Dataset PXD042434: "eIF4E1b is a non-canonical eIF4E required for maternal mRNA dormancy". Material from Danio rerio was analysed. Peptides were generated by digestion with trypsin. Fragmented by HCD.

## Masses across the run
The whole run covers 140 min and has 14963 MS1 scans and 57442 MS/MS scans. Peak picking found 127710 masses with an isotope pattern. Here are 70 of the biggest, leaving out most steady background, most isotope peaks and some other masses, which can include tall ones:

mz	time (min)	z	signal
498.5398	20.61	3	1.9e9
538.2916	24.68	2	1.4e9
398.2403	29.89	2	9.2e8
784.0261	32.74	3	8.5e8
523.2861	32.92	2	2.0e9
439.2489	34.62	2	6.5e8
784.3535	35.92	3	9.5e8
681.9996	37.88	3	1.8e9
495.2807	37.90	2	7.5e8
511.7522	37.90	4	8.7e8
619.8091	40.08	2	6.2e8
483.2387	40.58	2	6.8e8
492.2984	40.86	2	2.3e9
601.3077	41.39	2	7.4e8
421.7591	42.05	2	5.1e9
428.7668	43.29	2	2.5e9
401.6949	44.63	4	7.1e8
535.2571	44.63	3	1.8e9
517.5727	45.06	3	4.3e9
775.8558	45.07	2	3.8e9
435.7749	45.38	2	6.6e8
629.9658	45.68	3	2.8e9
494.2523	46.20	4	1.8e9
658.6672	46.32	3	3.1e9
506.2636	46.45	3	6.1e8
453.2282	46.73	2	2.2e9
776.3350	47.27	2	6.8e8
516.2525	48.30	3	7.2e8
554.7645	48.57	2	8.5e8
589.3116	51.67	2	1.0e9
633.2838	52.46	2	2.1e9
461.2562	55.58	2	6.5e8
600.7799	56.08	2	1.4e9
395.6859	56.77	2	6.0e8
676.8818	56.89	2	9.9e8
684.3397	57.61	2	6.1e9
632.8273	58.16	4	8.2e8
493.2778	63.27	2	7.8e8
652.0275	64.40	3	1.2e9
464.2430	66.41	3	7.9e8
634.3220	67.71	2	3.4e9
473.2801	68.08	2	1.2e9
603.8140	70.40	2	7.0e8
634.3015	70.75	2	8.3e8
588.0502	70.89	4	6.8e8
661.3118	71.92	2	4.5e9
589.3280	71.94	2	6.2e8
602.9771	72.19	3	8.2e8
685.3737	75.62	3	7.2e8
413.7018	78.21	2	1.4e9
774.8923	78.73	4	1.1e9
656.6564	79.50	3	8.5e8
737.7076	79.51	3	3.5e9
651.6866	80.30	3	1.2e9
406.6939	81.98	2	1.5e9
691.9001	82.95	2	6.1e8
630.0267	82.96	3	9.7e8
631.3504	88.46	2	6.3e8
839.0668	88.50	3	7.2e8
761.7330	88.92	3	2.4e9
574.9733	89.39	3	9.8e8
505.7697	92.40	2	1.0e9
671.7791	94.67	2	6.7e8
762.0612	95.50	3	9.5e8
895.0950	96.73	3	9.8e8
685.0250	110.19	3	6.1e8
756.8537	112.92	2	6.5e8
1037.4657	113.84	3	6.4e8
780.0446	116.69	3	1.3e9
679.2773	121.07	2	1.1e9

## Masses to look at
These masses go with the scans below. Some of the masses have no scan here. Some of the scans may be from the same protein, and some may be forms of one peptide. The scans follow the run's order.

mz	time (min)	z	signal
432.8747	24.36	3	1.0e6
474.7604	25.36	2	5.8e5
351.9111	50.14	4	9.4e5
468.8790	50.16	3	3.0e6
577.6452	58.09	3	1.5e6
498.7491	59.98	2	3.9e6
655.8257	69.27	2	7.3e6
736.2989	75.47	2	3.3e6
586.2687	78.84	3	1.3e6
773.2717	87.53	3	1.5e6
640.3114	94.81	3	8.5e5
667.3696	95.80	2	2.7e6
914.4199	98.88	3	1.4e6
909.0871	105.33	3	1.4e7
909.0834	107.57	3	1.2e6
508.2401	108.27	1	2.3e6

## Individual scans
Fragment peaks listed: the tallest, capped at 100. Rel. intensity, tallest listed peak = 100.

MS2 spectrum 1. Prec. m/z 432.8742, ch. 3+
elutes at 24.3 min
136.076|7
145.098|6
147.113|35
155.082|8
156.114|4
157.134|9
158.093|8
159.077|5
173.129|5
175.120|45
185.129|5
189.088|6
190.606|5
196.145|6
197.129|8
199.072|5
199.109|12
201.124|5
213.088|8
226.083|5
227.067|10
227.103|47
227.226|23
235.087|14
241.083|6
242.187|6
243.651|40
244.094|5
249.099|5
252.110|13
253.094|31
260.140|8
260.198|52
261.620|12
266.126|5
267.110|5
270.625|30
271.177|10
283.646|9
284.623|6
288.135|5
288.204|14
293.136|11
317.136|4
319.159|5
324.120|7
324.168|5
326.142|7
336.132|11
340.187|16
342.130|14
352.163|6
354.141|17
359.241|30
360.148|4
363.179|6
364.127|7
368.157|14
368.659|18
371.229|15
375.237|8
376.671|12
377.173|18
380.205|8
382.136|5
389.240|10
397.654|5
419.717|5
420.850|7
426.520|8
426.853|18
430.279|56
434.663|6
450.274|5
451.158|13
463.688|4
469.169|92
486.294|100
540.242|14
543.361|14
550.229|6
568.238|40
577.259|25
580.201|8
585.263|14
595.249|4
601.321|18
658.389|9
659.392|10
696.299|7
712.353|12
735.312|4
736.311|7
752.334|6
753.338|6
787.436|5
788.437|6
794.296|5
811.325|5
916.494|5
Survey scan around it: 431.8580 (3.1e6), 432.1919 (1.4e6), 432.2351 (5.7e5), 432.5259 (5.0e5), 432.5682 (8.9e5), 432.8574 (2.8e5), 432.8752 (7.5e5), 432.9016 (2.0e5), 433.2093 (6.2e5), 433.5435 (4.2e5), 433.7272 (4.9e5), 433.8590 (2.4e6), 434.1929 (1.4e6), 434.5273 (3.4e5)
Sequence: SEHDVQDPELK, probability 0.99
Peak annotations:
* 147.113 = y1
* 189.088 = a2
* 199.072 = b2-H2O
* 226.083 = b4-H2O 2+
* 235.087 = b4 2+
* 242.187 = y2-H2O
* 243.651 = y4 2+
* 260.198 = y2
* 284.623 = b5 2+
* 324.120 = internal-DPE-H2O
* 336.132 = b3-H2O
* 340.187 = internal-PEL
* 342.130 = internal-DPE
* 352.163 = internal-HDV
* 354.141 = b3
* 364.127 = internal-EHD-H2O
* 371.229 = y3-H2O
* 382.136 = internal-EHD
* 389.240 = y3
* 397.654 = b7-NH3 2+
* 451.158 = b4-H2O
* 469.169 = b4
* 486.294 = y4
* 540.242 = a5
* 550.229 = b5-H2O
* 568.238 = b5
* 601.321 = y5
* 696.299 = b6
* 712.353 = y6-NH3
* 794.296 = b7-NH3
* 811.325 = b7
Likely co-fragmented peptide: KNHQEDLAALR, charge 3, m/z 432.23; its peaks: y1 175.120, y2 288.204, y3 359.241, b3 380.205, y4 430.279, y5 543.361, y6 658.389, b6 752.334, y7 787.436

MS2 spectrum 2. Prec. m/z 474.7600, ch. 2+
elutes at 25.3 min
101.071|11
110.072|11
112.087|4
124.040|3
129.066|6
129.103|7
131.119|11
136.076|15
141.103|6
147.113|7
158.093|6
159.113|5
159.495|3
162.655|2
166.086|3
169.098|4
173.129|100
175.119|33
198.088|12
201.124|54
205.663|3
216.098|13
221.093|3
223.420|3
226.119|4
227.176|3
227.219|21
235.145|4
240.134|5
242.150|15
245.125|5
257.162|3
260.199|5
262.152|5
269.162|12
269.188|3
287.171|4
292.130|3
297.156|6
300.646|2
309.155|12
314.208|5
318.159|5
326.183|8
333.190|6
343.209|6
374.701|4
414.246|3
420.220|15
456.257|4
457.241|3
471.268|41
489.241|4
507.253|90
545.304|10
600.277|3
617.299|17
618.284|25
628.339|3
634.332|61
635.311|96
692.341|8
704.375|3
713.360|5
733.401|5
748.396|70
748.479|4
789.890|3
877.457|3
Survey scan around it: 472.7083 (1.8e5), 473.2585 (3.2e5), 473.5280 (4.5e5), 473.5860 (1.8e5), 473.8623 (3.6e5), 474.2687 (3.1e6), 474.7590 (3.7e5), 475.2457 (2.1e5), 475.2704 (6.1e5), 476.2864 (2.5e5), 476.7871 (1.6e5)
Sequence: SLIQSSASR, probability 0.99
Peak annotations:
* 101.071 = imm(Q)
* 112.087 = imm(R-NH3)
* 158.093 = y1-NH3
* 173.129 = a2
* 175.119 = y1
* 201.124 = b2
* 227.176 = internal-LI
* 242.150 = internal-IQ
* 245.125 = y2-NH3
* 262.152 = y2
* 309.155 = y6-H2O 2+
* 314.208 = b3
* 318.159 = y6 2+
* 333.190 = y3
* 374.701 = y7 2+
* 420.220 = y4
* 489.241 = y5-H2O
* 507.253 = y5
* 617.299 = y6-H2O
* 618.284 = y6-NH3
* 635.311 = y6
* 748.396 = y7
Likely co-fragmented peptide: AGSVYGAPAR, charge 2, m/z 474.75; its peaks: b2 129.066, b3 216.098, y3 343.209, y4 414.246, y5 471.268, y6 634.332, y7 733.401, y9 877.457

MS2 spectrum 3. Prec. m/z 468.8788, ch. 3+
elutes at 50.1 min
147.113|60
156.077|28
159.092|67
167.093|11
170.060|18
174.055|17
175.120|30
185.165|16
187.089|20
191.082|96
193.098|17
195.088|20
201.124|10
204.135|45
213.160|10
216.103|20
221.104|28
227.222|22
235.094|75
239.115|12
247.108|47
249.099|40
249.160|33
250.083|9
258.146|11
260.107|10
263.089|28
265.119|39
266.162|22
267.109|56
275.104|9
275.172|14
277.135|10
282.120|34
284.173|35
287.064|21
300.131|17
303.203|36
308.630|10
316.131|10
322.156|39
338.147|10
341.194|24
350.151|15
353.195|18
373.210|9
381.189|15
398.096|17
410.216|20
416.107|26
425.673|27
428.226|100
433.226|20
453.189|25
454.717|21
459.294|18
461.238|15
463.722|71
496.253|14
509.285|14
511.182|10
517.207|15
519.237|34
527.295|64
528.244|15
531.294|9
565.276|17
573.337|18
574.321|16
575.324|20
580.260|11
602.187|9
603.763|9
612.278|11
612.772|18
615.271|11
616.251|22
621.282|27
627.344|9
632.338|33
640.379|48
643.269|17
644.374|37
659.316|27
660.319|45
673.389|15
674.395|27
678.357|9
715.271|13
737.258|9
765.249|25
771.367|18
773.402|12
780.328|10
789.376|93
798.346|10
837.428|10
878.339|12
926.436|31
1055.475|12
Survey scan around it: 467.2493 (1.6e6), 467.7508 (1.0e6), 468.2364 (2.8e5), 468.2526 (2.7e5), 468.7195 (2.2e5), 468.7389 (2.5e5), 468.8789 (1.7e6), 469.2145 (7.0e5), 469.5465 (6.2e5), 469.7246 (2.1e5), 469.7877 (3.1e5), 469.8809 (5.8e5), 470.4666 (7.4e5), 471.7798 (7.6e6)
Sequence: YWEHC[+45.9877]LVSGHK, probability 0.90
Peak annotations:
* 147.113 = y1
* 159.092 = imm(W)
* 266.162 = y2-H2O
* 282.120 = internal-SGH
* 284.173 = y2
* 308.630 = b4 2+
* 322.156 = a2
* 341.194 = y3
* 350.151 = b2
* 381.189 = internal-VSGH
* 398.096 = internal-EHC[+45.9877]-H2O
* 410.216 = y4-H2O
* 416.107 = internal-EHC[+45.9877]
* 428.226 = y4
* 453.189 = internal-WEH
* 454.717 = y8-H2O 2+
* 463.722 = y8 2+
* 509.285 = y5-H2O
* 519.237 = y9-H2O 2+
* 527.295 = y5
* 528.244 = y9 2+
* 602.187 = internal-WEHC[+45.9877]
* 612.278 = y10-H2O 2+
* 612.772 = y10-NH3 2+
* 616.251 = b4
* 621.282 = y10 2+
* 640.379 = y6
* 737.258 = a5
* 765.249 = b5
* 771.367 = y7-H2O
* 789.376 = y7
* 878.339 = b6
* 926.436 = y8
* 1055.475 = y9

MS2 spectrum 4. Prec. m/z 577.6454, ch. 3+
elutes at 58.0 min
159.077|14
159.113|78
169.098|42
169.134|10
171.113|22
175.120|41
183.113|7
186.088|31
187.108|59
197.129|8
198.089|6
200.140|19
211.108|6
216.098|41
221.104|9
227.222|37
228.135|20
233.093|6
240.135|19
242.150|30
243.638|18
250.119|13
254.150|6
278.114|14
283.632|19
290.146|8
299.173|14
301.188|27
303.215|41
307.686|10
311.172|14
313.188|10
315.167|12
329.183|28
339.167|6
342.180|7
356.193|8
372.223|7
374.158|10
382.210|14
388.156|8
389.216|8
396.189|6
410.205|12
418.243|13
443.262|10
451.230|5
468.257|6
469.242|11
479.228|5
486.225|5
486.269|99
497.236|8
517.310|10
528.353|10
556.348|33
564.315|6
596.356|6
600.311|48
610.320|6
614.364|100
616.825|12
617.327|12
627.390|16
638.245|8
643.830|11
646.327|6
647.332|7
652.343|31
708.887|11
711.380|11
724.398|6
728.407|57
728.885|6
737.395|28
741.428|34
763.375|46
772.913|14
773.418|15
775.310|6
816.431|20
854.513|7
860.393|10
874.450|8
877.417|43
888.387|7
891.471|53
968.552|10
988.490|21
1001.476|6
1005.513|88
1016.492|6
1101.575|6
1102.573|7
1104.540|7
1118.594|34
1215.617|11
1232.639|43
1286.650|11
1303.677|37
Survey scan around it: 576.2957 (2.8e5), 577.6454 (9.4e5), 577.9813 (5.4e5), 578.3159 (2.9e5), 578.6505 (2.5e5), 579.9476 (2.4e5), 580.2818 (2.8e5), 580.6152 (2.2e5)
Sequence: VSAGIANLNYNPVDRK, probability 0.99
Peak annotations:
* 159.077 = internal-SA
* 159.113 = a2
* 169.098 = b2-H2O
* 169.134 = internal-PV-CO
* 171.113 = internal-GI
* 186.088 = internal-AN
* 187.108 = b2
* 197.129 = internal-PV
* 198.089 = internal-SAG-H2O
* 200.140 = internal-NL-CO
* 216.098 = internal-SAG
* 228.135 = internal-NL
* 240.135 = b3-H2O
* 242.150 = internal-AGI
* 250.119 = internal-NY-CO
* 278.114 = internal-NY
* 299.173 = y5-NH3 2+
* 303.215 = y2
* 307.686 = y5 2+
* 311.172 = internal-NPV
* 313.188 = internal-AGIA
* 315.167 = b4
* 329.183 = internal-SAGI
* 342.180 = internal-NLN
* 356.193 = y6-NH3 2+
* 418.243 = y3
* 468.257 = internal-PVDR
* 517.310 = y4
* 596.356 = y5-H2O
* 614.364 = y5
* 616.825 = y10 2+
* 617.327 = y10 2+ 13C
* 643.830 = y11-NH3 2+
* 652.343 = y11 2+
* 708.887 = y12 2+
* 711.380 = y6-NH3
* 728.407 = y6
* 728.885 = y13-NH3 2+
* 737.395 = y13 2+
* 772.913 = y14 2+
* 773.418 = y14 2+ 13C
* 816.431 = y15 2+
* 874.450 = y7-NH3
* 891.471 = y7
* 988.490 = y8-NH3
* 1005.513 = y8
* 1101.575 = y9-NH3
* 1102.573 = y9-NH3 13C
* 1118.594 = y9
* 1215.617 = y10-NH3
* 1232.639 = y10
* 1286.650 = y11-NH3
* 1303.677 = y11

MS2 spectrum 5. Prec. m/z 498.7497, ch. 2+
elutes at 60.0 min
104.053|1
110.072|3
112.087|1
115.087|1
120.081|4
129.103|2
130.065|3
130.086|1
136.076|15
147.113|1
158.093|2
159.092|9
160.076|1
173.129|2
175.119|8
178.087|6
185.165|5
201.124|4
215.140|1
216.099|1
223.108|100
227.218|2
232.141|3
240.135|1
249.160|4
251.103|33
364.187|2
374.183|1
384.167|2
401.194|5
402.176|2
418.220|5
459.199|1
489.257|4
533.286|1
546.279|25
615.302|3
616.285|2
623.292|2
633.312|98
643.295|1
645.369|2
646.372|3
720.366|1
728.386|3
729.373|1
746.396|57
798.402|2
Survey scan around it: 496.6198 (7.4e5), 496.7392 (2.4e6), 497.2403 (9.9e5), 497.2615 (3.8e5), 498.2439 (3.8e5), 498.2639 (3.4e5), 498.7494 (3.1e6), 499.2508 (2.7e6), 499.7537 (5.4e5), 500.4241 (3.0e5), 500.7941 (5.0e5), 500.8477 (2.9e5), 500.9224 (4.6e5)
Sequence: SYISGAWGR, probability 0.99
Peak annotations:
* 112.087 = imm(R-NH3)
* 136.076 = imm(Y)
* 158.093 = y1-NH3
* 159.092 = imm(W)
* 173.129 = internal-IS-CO
* 175.119 = y1
* 201.124 = internal-IS
* 216.099 = internal-SGA
* 223.108 = a2
* 232.141 = y2
* 251.103 = b2
* 364.187 = b3
* 401.194 = y3-NH3
* 402.176 = internal-SGAW
* 418.220 = y3
* 489.257 = y4
* 546.279 = y5
* 615.302 = y6-H2O
* 616.285 = y6-NH3
* 633.312 = y6
* 728.386 = y7-H2O
* 729.373 = y7-NH3
* 746.396 = y7

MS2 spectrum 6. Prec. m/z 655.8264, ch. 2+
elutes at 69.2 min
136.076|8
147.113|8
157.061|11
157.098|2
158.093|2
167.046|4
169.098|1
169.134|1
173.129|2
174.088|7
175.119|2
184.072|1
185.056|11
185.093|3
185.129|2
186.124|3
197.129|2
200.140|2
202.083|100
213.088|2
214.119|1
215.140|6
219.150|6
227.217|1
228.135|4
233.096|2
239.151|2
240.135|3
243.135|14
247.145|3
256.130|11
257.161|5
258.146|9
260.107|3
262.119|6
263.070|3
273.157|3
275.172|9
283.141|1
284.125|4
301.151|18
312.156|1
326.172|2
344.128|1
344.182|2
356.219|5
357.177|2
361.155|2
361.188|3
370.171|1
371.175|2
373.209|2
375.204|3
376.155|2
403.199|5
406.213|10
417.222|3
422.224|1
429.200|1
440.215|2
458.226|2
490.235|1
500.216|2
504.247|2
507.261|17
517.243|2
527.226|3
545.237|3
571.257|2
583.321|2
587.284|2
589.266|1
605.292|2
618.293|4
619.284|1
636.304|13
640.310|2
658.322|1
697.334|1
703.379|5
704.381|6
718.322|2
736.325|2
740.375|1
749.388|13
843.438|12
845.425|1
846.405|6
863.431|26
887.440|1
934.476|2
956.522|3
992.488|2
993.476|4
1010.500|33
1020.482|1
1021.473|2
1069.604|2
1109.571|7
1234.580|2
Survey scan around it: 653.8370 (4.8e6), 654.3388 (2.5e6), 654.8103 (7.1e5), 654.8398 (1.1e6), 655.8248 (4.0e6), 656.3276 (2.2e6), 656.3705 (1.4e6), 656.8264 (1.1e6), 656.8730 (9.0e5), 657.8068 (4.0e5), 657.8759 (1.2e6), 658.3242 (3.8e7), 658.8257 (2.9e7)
Sequence: SNVFNLETMQK, probability 0.99
Peak annotations:
* 147.113 = y1
* 174.088 = a2
* 184.072 = b2-H2O
* 185.056 = b2-NH3
* 186.124 = internal-NV-CO
* 200.140 = internal-NL-CO
* 202.083 = b2
* 214.119 = internal-NV
* 215.140 = internal-LE-CO
* 219.150 = internal-VF-CO
* 228.135 = internal-NL
* 233.096 = internal-TM
* 243.135 = internal-LE
* 247.145 = internal-VF
* 257.161 = y2-H2O
* 258.146 = y2-NH3
* 260.107 = internal-MQ
* 262.119 = internal-FN
* 273.157 = a3
* 275.172 = y2
* 283.141 = b3-H2O
* 284.125 = b3-NH3
* 301.151 = b3
* 326.172 = internal-LET-H2O
* 344.182 = internal-LET
* 357.177 = internal-NLE
* 361.155 = internal-TMQ
* 361.188 = internal-NVF
* 375.204 = internal-FNL
* 406.213 = y3
* 458.226 = internal-NLET
* 490.235 = y4-NH3
* 504.247 = internal-FNLE
* 507.261 = y4
* 545.237 = b5-NH3
* 618.293 = y5-H2O
* 636.304 = y5
* 658.322 = b6-NH3
* 749.388 = y6
* 845.425 = y7-H2O
* 846.405 = y7-NH3
* 863.431 = y7
* 992.488 = y8-H2O
* 993.476 = y8-NH3
* 1010.500 = y8
* 1109.571 = y9

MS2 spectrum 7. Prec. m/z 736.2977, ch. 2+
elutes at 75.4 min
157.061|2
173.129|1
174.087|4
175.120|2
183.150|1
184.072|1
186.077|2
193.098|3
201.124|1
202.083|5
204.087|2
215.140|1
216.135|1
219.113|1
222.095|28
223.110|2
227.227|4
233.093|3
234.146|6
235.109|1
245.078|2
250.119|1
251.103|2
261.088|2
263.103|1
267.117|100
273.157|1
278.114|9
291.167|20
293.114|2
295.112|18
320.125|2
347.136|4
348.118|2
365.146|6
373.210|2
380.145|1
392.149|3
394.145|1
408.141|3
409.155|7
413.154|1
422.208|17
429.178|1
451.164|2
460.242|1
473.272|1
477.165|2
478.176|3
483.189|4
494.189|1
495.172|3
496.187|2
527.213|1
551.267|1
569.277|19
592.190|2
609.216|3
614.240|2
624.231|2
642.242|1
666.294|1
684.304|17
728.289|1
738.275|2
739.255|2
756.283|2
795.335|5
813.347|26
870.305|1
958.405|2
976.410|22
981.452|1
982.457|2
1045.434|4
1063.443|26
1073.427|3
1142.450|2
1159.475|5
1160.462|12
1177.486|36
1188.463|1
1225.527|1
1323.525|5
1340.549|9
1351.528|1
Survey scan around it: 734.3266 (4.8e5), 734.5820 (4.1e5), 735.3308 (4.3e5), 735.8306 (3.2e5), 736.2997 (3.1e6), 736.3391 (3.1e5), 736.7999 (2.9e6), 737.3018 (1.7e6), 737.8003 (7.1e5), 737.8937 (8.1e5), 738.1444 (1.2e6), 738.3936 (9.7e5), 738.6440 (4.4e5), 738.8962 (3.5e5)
Sequence: MYNSYEDFMGSK, probability 0.99
Peak annotations:
* 174.087 = internal-NS-CO
* 184.072 = internal-NS-H2O
* 202.083 = internal-NS
* 216.135 = y2-H2O
* 223.110 = internal-SY-CO
* 233.093 = internal-SY-H2O
* 234.146 = y2
* 235.109 = internal-DF-CO
* 245.078 = internal-ED
* 250.119 = internal-YN-CO
* 251.103 = internal-SY
* 263.103 = internal-DF
* 267.117 = a2
* 273.157 = y3-H2O
* 278.114 = internal-YN
* 291.167 = y3
* 293.114 = internal-YE
* 295.112 = b2
* 347.136 = internal-YNS-H2O
* 365.146 = internal-YNS
* 380.145 = internal-SYE
* 392.149 = internal-EDF
* 394.145 = internal-DFM
* 408.141 = internal-YED
* 409.155 = b3
* 422.208 = y4
* 451.164 = internal-DFMG
* 478.176 = b4-H2O
* 494.189 = internal-NSYE
* 495.172 = internal-SYED
* 496.187 = b4
* 551.267 = y5-H2O
* 569.277 = y5
* 666.294 = y6-H2O
* 684.304 = y6
* 795.335 = y7-H2O
* 813.347 = y7
* 958.405 = y8-H2O
* 976.410 = y8
* 1045.434 = y9-H2O
* 1063.443 = y9
* 1159.475 = y10-H2O
* 1160.462 = y10-NH3
* 1177.486 = y10
* 1323.525 = y11-NH3
* 1340.549 = y11

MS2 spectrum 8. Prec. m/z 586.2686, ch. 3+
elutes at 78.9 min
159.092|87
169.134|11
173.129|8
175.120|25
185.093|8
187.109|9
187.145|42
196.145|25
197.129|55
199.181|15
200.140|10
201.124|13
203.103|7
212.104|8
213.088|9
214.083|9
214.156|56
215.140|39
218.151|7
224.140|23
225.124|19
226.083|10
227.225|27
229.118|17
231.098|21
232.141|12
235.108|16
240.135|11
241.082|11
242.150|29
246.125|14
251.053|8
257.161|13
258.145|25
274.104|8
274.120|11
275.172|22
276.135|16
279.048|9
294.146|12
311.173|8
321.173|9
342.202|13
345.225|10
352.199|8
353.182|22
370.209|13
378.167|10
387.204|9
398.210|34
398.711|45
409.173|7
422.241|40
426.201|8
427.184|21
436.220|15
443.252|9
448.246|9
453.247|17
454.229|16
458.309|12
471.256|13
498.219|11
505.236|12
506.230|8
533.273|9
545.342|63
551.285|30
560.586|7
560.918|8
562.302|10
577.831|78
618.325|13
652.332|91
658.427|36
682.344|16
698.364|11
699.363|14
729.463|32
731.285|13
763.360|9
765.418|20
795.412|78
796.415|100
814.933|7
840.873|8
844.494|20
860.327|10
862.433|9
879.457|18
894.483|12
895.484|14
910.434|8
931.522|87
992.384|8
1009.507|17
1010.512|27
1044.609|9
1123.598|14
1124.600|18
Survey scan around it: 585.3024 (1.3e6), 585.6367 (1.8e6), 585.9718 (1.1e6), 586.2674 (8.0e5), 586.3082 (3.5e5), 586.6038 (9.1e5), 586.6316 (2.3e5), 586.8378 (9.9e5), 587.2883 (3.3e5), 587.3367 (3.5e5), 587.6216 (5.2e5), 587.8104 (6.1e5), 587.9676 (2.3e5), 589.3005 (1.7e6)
Sequence: QLQTC[+45.9877]EENLTEFQK, probability 0.90
Peak annotations:
* 214.156 = a2
* 224.140 = b2-H2O
* 225.124 = b2-NH3
* 242.150 = b2
* 257.161 = y2-H2O
* 258.145 = y2-NH3
* 275.172 = y2
* 352.199 = b3-H2O
* 353.182 = b3-NH3
* 370.209 = b3
* 378.167 = internal-TEF
* 422.241 = y3
* 453.247 = b4-H2O
* 454.229 = b4-NH3
* 471.256 = b4
* 533.273 = y4-H2O
* 551.285 = y4
* 652.332 = y5
* 731.285 = b6-H2O
* 765.418 = y6
* 860.327 = b7-H2O
* 862.433 = y7-NH3
* 879.457 = y7
* 992.384 = b8

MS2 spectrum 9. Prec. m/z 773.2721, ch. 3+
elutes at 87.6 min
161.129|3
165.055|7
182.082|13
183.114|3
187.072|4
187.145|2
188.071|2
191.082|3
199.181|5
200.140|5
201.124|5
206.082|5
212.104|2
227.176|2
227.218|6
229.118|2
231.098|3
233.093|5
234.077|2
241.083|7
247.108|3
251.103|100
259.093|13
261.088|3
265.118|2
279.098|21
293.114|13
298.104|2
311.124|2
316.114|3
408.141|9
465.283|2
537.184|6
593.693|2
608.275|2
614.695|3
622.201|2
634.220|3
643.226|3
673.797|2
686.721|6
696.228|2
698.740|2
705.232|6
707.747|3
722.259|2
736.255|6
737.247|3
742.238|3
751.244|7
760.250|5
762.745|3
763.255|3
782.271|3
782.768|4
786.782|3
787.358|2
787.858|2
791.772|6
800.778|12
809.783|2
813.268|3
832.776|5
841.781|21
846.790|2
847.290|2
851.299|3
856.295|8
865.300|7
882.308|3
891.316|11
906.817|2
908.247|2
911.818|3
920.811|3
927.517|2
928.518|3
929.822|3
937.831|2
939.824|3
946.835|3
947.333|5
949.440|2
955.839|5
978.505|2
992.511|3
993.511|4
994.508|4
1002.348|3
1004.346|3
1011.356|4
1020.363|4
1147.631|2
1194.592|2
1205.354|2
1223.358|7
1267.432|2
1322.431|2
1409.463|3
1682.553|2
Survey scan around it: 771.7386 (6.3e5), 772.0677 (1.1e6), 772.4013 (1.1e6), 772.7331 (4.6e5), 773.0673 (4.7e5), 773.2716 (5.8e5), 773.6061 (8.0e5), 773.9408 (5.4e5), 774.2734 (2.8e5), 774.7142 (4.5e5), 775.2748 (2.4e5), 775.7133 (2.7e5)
Sequence: DYEEVGTDSVGEEDEEGEEY with a calcium ion in place of two protons (+37.947 Da) (unlocalised), probability 0.90
Peak annotations:
* 182.082 = y1
* 251.103 = a2
* 261.088 = b2-H2O
* 279.098 = b2
* 293.114 = y2-H2O
* 298.104 = internal-GEE-H2O
* 311.124 = y2
* 316.114 = internal-GEE
* 408.141 = b3
* 537.184 = b4
* 908.247 = y7
* 1205.354 = y10-H2O
* 1223.358 = y10
* 1322.431 = y11
* 1409.463 = y12
* 1682.553 = y15

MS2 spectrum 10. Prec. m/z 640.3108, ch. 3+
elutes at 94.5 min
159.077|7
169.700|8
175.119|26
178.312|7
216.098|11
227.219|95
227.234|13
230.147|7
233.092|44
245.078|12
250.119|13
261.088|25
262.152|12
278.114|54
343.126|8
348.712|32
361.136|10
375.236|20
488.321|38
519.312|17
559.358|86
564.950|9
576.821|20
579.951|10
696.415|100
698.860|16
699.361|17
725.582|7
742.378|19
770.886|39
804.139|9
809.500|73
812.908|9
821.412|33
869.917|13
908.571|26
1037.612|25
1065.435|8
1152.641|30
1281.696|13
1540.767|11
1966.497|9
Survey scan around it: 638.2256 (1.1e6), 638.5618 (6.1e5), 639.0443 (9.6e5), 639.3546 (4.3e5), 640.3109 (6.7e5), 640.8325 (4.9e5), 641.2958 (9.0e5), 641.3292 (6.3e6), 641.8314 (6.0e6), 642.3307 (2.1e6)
Sequence: YNTGSDEDEVLHALLSR, probability 0.99
Peak annotations:
* 159.077 = internal-TG
* 175.119 = y1
* 216.098 = internal-NT
* 245.078 = internal-DE
* 250.119 = a2
* 261.088 = b2-NH3
* 262.152 = y2
* 278.114 = b2
* 348.712 = y6 2+
* 361.136 = internal-TGSD
* 375.236 = y3
* 488.321 = y4
* 519.312 = y9 2+
* 559.358 = y5
* 576.821 = y10 2+
* 696.415 = y6
* 698.860 = y12 2+
* 699.361 = y12 2+ 13C
* 742.378 = y13 2+
* 770.886 = y14 2+
* 809.500 = y7
* 821.412 = y15 2+
* 869.917 = y16-NH3 2+
* 908.571 = y8
* 1037.612 = y9
* 1152.641 = y10
* 1540.767 = y14

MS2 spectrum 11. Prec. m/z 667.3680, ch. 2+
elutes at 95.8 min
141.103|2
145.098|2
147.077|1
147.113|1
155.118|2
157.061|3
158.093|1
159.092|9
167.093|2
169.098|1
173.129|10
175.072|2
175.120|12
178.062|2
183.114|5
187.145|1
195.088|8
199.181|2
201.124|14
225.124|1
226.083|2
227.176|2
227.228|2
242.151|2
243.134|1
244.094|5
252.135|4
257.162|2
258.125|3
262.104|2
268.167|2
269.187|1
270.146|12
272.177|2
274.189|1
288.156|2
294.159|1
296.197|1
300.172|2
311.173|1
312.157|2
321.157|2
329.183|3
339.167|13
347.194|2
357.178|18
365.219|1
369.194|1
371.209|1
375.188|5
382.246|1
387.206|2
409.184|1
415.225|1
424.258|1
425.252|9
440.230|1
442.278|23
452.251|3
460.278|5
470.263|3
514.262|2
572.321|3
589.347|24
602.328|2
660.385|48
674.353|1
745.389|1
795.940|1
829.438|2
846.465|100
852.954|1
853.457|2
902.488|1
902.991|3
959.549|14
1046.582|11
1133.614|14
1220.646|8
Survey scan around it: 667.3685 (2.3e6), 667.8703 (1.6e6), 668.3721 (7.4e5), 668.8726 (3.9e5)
Sequence: LSSSIWAFPAVR, probability 0.99
Peak annotations:
* 141.103 = internal-PA-CO
* 147.077 = internal-SS-CO
* 157.061 = internal-SS-H2O
* 158.093 = y1-NH3
* 159.092 = imm(W)
* 169.098 = internal-PA
* 173.129 = a2
* 175.072 = internal-SS
* 175.120 = y1
* 183.114 = b2-H2O
* 201.124 = b2
* 244.094 = internal-SSS-H2O
* 257.162 = y2-NH3
* 258.125 = internal-WA
* 262.104 = internal-SSS
* 268.167 = internal-PAV
* 270.146 = b3-H2O
* 272.177 = internal-IW-CO
* 274.189 = y2
* 288.156 = b3
* 300.172 = internal-IW
* 347.194 = a4
* 357.178 = b4-H2O
* 369.194 = internal-SIW-H2O
* 371.209 = internal-IWA
* 375.188 = b4
* 387.206 = internal-SIW
* 415.225 = y7-NH3 2+
* 425.252 = y4-NH3
* 442.278 = y4
* 470.263 = b5-H2O
* 572.321 = y5-NH3
* 589.347 = y5
* 660.385 = y6
* 674.353 = b6
* 745.389 = b7
* 829.438 = y7-NH3
* 846.465 = y7
* 959.549 = y8
* 1046.582 = y9
* 1133.614 = y10
* 1220.646 = y11

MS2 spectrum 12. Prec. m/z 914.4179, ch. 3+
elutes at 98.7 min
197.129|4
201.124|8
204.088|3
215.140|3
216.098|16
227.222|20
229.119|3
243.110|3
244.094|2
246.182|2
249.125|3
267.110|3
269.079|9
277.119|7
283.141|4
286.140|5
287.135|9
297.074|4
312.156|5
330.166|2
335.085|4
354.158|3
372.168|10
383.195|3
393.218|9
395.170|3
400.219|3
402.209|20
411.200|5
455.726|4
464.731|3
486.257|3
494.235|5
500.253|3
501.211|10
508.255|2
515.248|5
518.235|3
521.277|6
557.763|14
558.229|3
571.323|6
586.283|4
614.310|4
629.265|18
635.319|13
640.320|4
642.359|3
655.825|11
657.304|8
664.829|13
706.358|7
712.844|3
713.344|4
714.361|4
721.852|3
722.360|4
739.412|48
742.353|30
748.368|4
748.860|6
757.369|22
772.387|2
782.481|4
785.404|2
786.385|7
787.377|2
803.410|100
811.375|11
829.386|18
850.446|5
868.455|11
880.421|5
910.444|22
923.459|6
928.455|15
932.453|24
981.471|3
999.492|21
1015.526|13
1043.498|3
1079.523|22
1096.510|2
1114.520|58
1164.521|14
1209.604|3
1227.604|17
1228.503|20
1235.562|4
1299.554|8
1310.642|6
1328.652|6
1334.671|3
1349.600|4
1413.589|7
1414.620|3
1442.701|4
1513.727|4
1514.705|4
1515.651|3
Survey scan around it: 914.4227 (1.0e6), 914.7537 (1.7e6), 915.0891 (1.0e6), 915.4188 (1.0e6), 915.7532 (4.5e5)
Sequence: AYHEQLSVADITNAC[+45.9877]FEPANQM[+15.9949]VK, probability 0.90
Peak annotations:
* 197.129 = internal-IT-H2O
* 201.124 = internal-LS
* 215.140 = internal-IT
* 216.098 = internal-TN
* 229.119 = internal-DI
* 243.110 = internal-NQ
* 246.182 = y2
* 249.125 = internal-FE-CO
* 267.110 = internal-HE
* 269.079 = internal-C[+45.9877]F-CO
* 277.119 = internal-FE
* 283.141 = internal-PAN
* 286.140 = internal-VAD
* 287.135 = internal-TNA
* 297.074 = internal-C[+45.9877]F
* 312.156 = internal-DIT-H2O
* 330.166 = internal-DIT
* 335.085 = internal-NAC[+45.9877]
* 354.158 = b3-H2O
* 372.168 = b3
* 393.218 = y3
* 395.170 = internal-HEQ
* 400.219 = internal-ITNA
* 402.209 = y7 2+
* 411.200 = internal-PANQ
* 455.726 = b8-H2O 2+
* 464.731 = b8 2+
* 500.253 = b9 2+
* 501.211 = b4
* 508.255 = internal-HEQL
* 521.277 = y4
* 557.763 = b10 2+
* 558.229 = internal-YHEQ
* 571.323 = y5-CH4SO
* 614.310 = b11 2+
* 629.265 = b5
* 635.319 = y5
* 642.359 = y6-CH4SO
* 655.825 = b12-H2O 2+
* 657.304 = internal-PANQM[+15.9949]V
* 664.829 = b12 2+
* 706.358 = y6
* 712.844 = b13-H2O 2+
* 713.344 = b13-NH3 2+
* 714.361 = a6
* 721.852 = b13 2+
* 722.360 = b13 2+ 13C
* 739.412 = y7-CH4SO
* 742.353 = b6
* 748.368 = b14-H2O 2+
* 748.860 = b14-NH3 2+
* 757.369 = b14 2+
* 786.385 = y7-NH3
* 803.410 = y7
* 811.375 = b7-H2O
* 829.386 = b7
* 868.455 = y8-CH4SO
* 910.444 = b8-H2O
* 928.455 = b8
* 932.453 = y8
* 999.492 = b9
* 1015.526 = y9-CH4SO
* 1079.523 = y9
* 1096.510 = b10-H2O
* 1114.520 = b10
* 1164.521 = y10-CH4SO
* 1209.604 = b11-H2O
* 1227.604 = b11
* 1235.562 = y11-CH4SO
* 1299.554 = y11
* 1310.642 = b12-H2O
* 1328.652 = b12
* 1349.600 = y12-CH4SO
* 1413.589 = y12
* 1442.701 = b13
* 1513.727 = b14

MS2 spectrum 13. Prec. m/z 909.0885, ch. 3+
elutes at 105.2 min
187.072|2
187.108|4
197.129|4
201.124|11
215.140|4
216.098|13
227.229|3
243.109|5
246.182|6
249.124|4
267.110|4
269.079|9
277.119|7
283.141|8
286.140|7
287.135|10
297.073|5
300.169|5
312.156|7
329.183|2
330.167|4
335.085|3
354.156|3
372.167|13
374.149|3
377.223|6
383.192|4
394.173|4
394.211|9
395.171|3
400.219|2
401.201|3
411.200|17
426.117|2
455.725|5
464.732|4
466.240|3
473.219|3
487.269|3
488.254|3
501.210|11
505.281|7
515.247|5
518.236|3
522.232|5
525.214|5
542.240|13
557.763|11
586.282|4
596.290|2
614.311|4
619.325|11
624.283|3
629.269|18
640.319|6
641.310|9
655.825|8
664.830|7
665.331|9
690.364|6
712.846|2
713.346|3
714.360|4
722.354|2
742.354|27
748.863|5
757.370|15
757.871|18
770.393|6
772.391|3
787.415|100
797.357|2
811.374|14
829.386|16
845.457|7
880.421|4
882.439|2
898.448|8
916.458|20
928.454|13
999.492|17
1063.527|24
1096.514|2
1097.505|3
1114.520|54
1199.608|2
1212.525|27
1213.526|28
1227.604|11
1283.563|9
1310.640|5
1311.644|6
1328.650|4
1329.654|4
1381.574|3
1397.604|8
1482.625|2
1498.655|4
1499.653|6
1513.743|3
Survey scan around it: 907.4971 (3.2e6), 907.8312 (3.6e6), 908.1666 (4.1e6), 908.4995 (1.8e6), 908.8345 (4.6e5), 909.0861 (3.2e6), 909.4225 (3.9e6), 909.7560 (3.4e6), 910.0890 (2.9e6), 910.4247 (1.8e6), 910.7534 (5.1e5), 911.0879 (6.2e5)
Against scan 12, the neutral mass is about 15.99 Da lighter. The peaks in common include that scan's b10 2+, b11, b11 2+, b12, b12 2+, b14, b14 2+ and y2. Shifted by that mass: that scan's y3 to 377.223, y4 to 505.281, y5 to 619.325, y6 to 690.364, y7 to 787.415.
Sequence: AYHEQLSVADITNAC[+45.9877]FEPANQMVK, probability 0.90
Peak annotations:
* 187.072 = internal-AD
* 187.108 = internal-SV
* 197.129 = internal-IT-H2O
* 201.124 = internal-LS
* 215.140 = internal-IT
* 216.098 = internal-TN
* 243.109 = internal-NQ
* 246.182 = y2
* 249.124 = internal-FE-CO
* 267.110 = internal-HE
* 269.079 = internal-C[+45.9877]F-CO
* 277.119 = internal-FE
* 283.141 = internal-PAN
* 286.140 = internal-VAD
* 287.135 = internal-TNA
* 297.073 = internal-C[+45.9877]F
* 312.156 = internal-DIT-H2O
* 329.183 = internal-QLS
* 330.167 = internal-DIT
* 335.085 = internal-NAC[+45.9877]
* 354.156 = b3-H2O
* 372.167 = b3
* 374.149 = internal-NQM
* 377.223 = y3
* 394.211 = y7 2+
* 395.171 = internal-HEQ
* 400.219 = internal-ITNA
* 401.201 = internal-ADIT
* 411.200 = internal-PANQ
* 426.117 = internal-C[+45.9877]FE
* 455.725 = b8-H2O 2+
* 464.732 = b8 2+
* 473.219 = a4
* 487.269 = y4-H2O
* 488.254 = y4-NH3
* 501.210 = b4
* 505.281 = y4
* 542.240 = internal-PANQM
* 557.763 = b10 2+
* 614.311 = b11 2+
* 619.325 = y5
* 629.269 = b5
* 641.310 = internal-PANQMV
* 655.825 = b12-H2O 2+
* 664.830 = b12 2+
* 665.331 = b12 2+ 13C
* 690.364 = y6
* 712.846 = b13-H2O 2+
* 713.346 = b13-H2O 2+ 13C
* 714.360 = a6
* 742.354 = b6
* 748.863 = b14-NH3 2+
* 757.370 = b14 2+
* 757.871 = b14 2+ 13C
* 770.393 = y7-NH3
* 787.415 = y7
* 811.374 = b7-H2O
* 829.386 = b7
* 898.448 = y8-H2O
* 916.458 = y8
* 928.454 = b8
* 999.492 = b9
* 1063.527 = y9
* 1096.514 = b10-H2O
* 1114.520 = b10
* 1199.608 = a11
* 1212.525 = y10
* 1213.526 = y10 13C
* 1227.604 = b11
* 1283.563 = y11
* 1310.640 = b12-H2O
* 1311.644 = b12-H2O 13C
* 1328.650 = b12
* 1329.654 = b12 13C
* 1397.604 = y12
* 1498.655 = y13
* 1499.653 = y13 13C
* 1513.743 = b14

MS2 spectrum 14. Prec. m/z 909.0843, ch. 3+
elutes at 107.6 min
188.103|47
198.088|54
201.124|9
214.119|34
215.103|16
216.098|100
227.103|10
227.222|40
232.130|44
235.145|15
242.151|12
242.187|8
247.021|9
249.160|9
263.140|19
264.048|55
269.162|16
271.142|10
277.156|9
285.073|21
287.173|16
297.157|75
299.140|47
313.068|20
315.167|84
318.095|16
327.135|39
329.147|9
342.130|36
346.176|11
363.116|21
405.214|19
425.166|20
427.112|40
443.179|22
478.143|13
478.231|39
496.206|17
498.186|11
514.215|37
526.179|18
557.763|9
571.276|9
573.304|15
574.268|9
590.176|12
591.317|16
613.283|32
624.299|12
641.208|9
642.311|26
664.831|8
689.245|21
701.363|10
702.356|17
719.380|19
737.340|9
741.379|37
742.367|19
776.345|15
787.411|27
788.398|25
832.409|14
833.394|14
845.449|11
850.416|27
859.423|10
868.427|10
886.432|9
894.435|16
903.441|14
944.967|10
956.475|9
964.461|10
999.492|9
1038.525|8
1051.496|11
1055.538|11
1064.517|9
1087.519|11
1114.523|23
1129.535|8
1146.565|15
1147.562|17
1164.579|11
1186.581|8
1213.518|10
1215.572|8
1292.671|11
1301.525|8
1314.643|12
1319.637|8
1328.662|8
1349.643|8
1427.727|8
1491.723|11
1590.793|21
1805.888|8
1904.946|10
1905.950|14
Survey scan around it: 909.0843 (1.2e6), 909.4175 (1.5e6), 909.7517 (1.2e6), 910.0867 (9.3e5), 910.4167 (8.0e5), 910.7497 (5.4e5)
Same precursor as scan 13, but 2 min later. Recurring here: that scan's b9, b10, b10 2+, b12, b12 2+ and y7.
Sequence: AYHEQLSVADITNAC[+45.9877]FEPANQMVK, probability 0.60
Peak annotations:
* 557.763 = b10 2+
* 664.831 = b12 2+
* 787.411 = y7
* 999.492 = b9
* 1114.523 = b10
* 1328.662 = b12

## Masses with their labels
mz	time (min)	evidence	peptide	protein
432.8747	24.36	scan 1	SEHDVQDPELK	pa2g4a
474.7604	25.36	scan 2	SLIQSSASR	pa2g4a
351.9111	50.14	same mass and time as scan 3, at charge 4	YWEHC[+45.9877]LVSGHK	si:ch211-194m7.8
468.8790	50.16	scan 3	YWEHC[+45.9877]LVSGHK	si:ch211-194m7.8
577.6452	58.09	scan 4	VSAGIANLNYNPVDRK	si:ch211-194m7.8
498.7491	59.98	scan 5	SYISGAWGR	si:ch211-194m7.8
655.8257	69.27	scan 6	SNVFNLETMQK	si:ch211-194m7.8
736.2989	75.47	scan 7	MYNSYEDFMGSK	si:ch211-194m7.8
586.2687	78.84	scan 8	QLQTC[+45.9877]EENLTEFQK	si:ch211-194m7.8
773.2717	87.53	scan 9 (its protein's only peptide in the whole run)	DYEEVGTDSVGEEDEEGEEY with a calcium ion in place of two protons (+37.947 Da); the site is not settled	tuba8l4 (rests on one peptide)
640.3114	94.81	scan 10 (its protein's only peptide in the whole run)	YNTGSDEDEVLHALLSR	rpp40 (rests on one peptide)
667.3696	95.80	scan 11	LSSSIWAFPAVR	si:ch211-194m7.8
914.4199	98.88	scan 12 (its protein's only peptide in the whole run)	AYHEQLSVADITNAC[+45.9877]FEPANQM[+15.9949]VK	tuba8l4 (rests on one peptide)
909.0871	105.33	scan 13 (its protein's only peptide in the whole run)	AYHEQLSVADITNAC[+45.9877]FEPANQMVK	tuba8l4 (rests on one peptide)
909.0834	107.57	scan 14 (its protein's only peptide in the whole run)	AYHEQLSVADITNAC[+45.9877]FEPANQMVK (uncertain)	tuba8l4, if the peptide is right (rests on one peptide)
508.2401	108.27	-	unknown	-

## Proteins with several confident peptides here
- Scans 1 and 2: 2 peptides of Novel protein similar to human proliferation-associated 2G4 protein (PA2G4) (pa2g4a, Q8AW82). These scans cover residues 344-363 of its 392 residues.
- Scans 3, 4, 5, 6, 7, 8 and 11: 7 peptides of Olfactomedin-4 (si:ch211-194m7.8, A0A8M6Z4H1). These scans cover residues 32-43, 50-63, 147-157, 202-210, 220-230, 237-248 and 416-431 of its 447 residues.
- Scans 9, 12 and 13: 2 peptides of Tubulin alpha chain (tuba8l4, Q7ZVI6). These scans cover residues 281-304 and 431-450 of its 450 residues. Scan 14 may belong here too.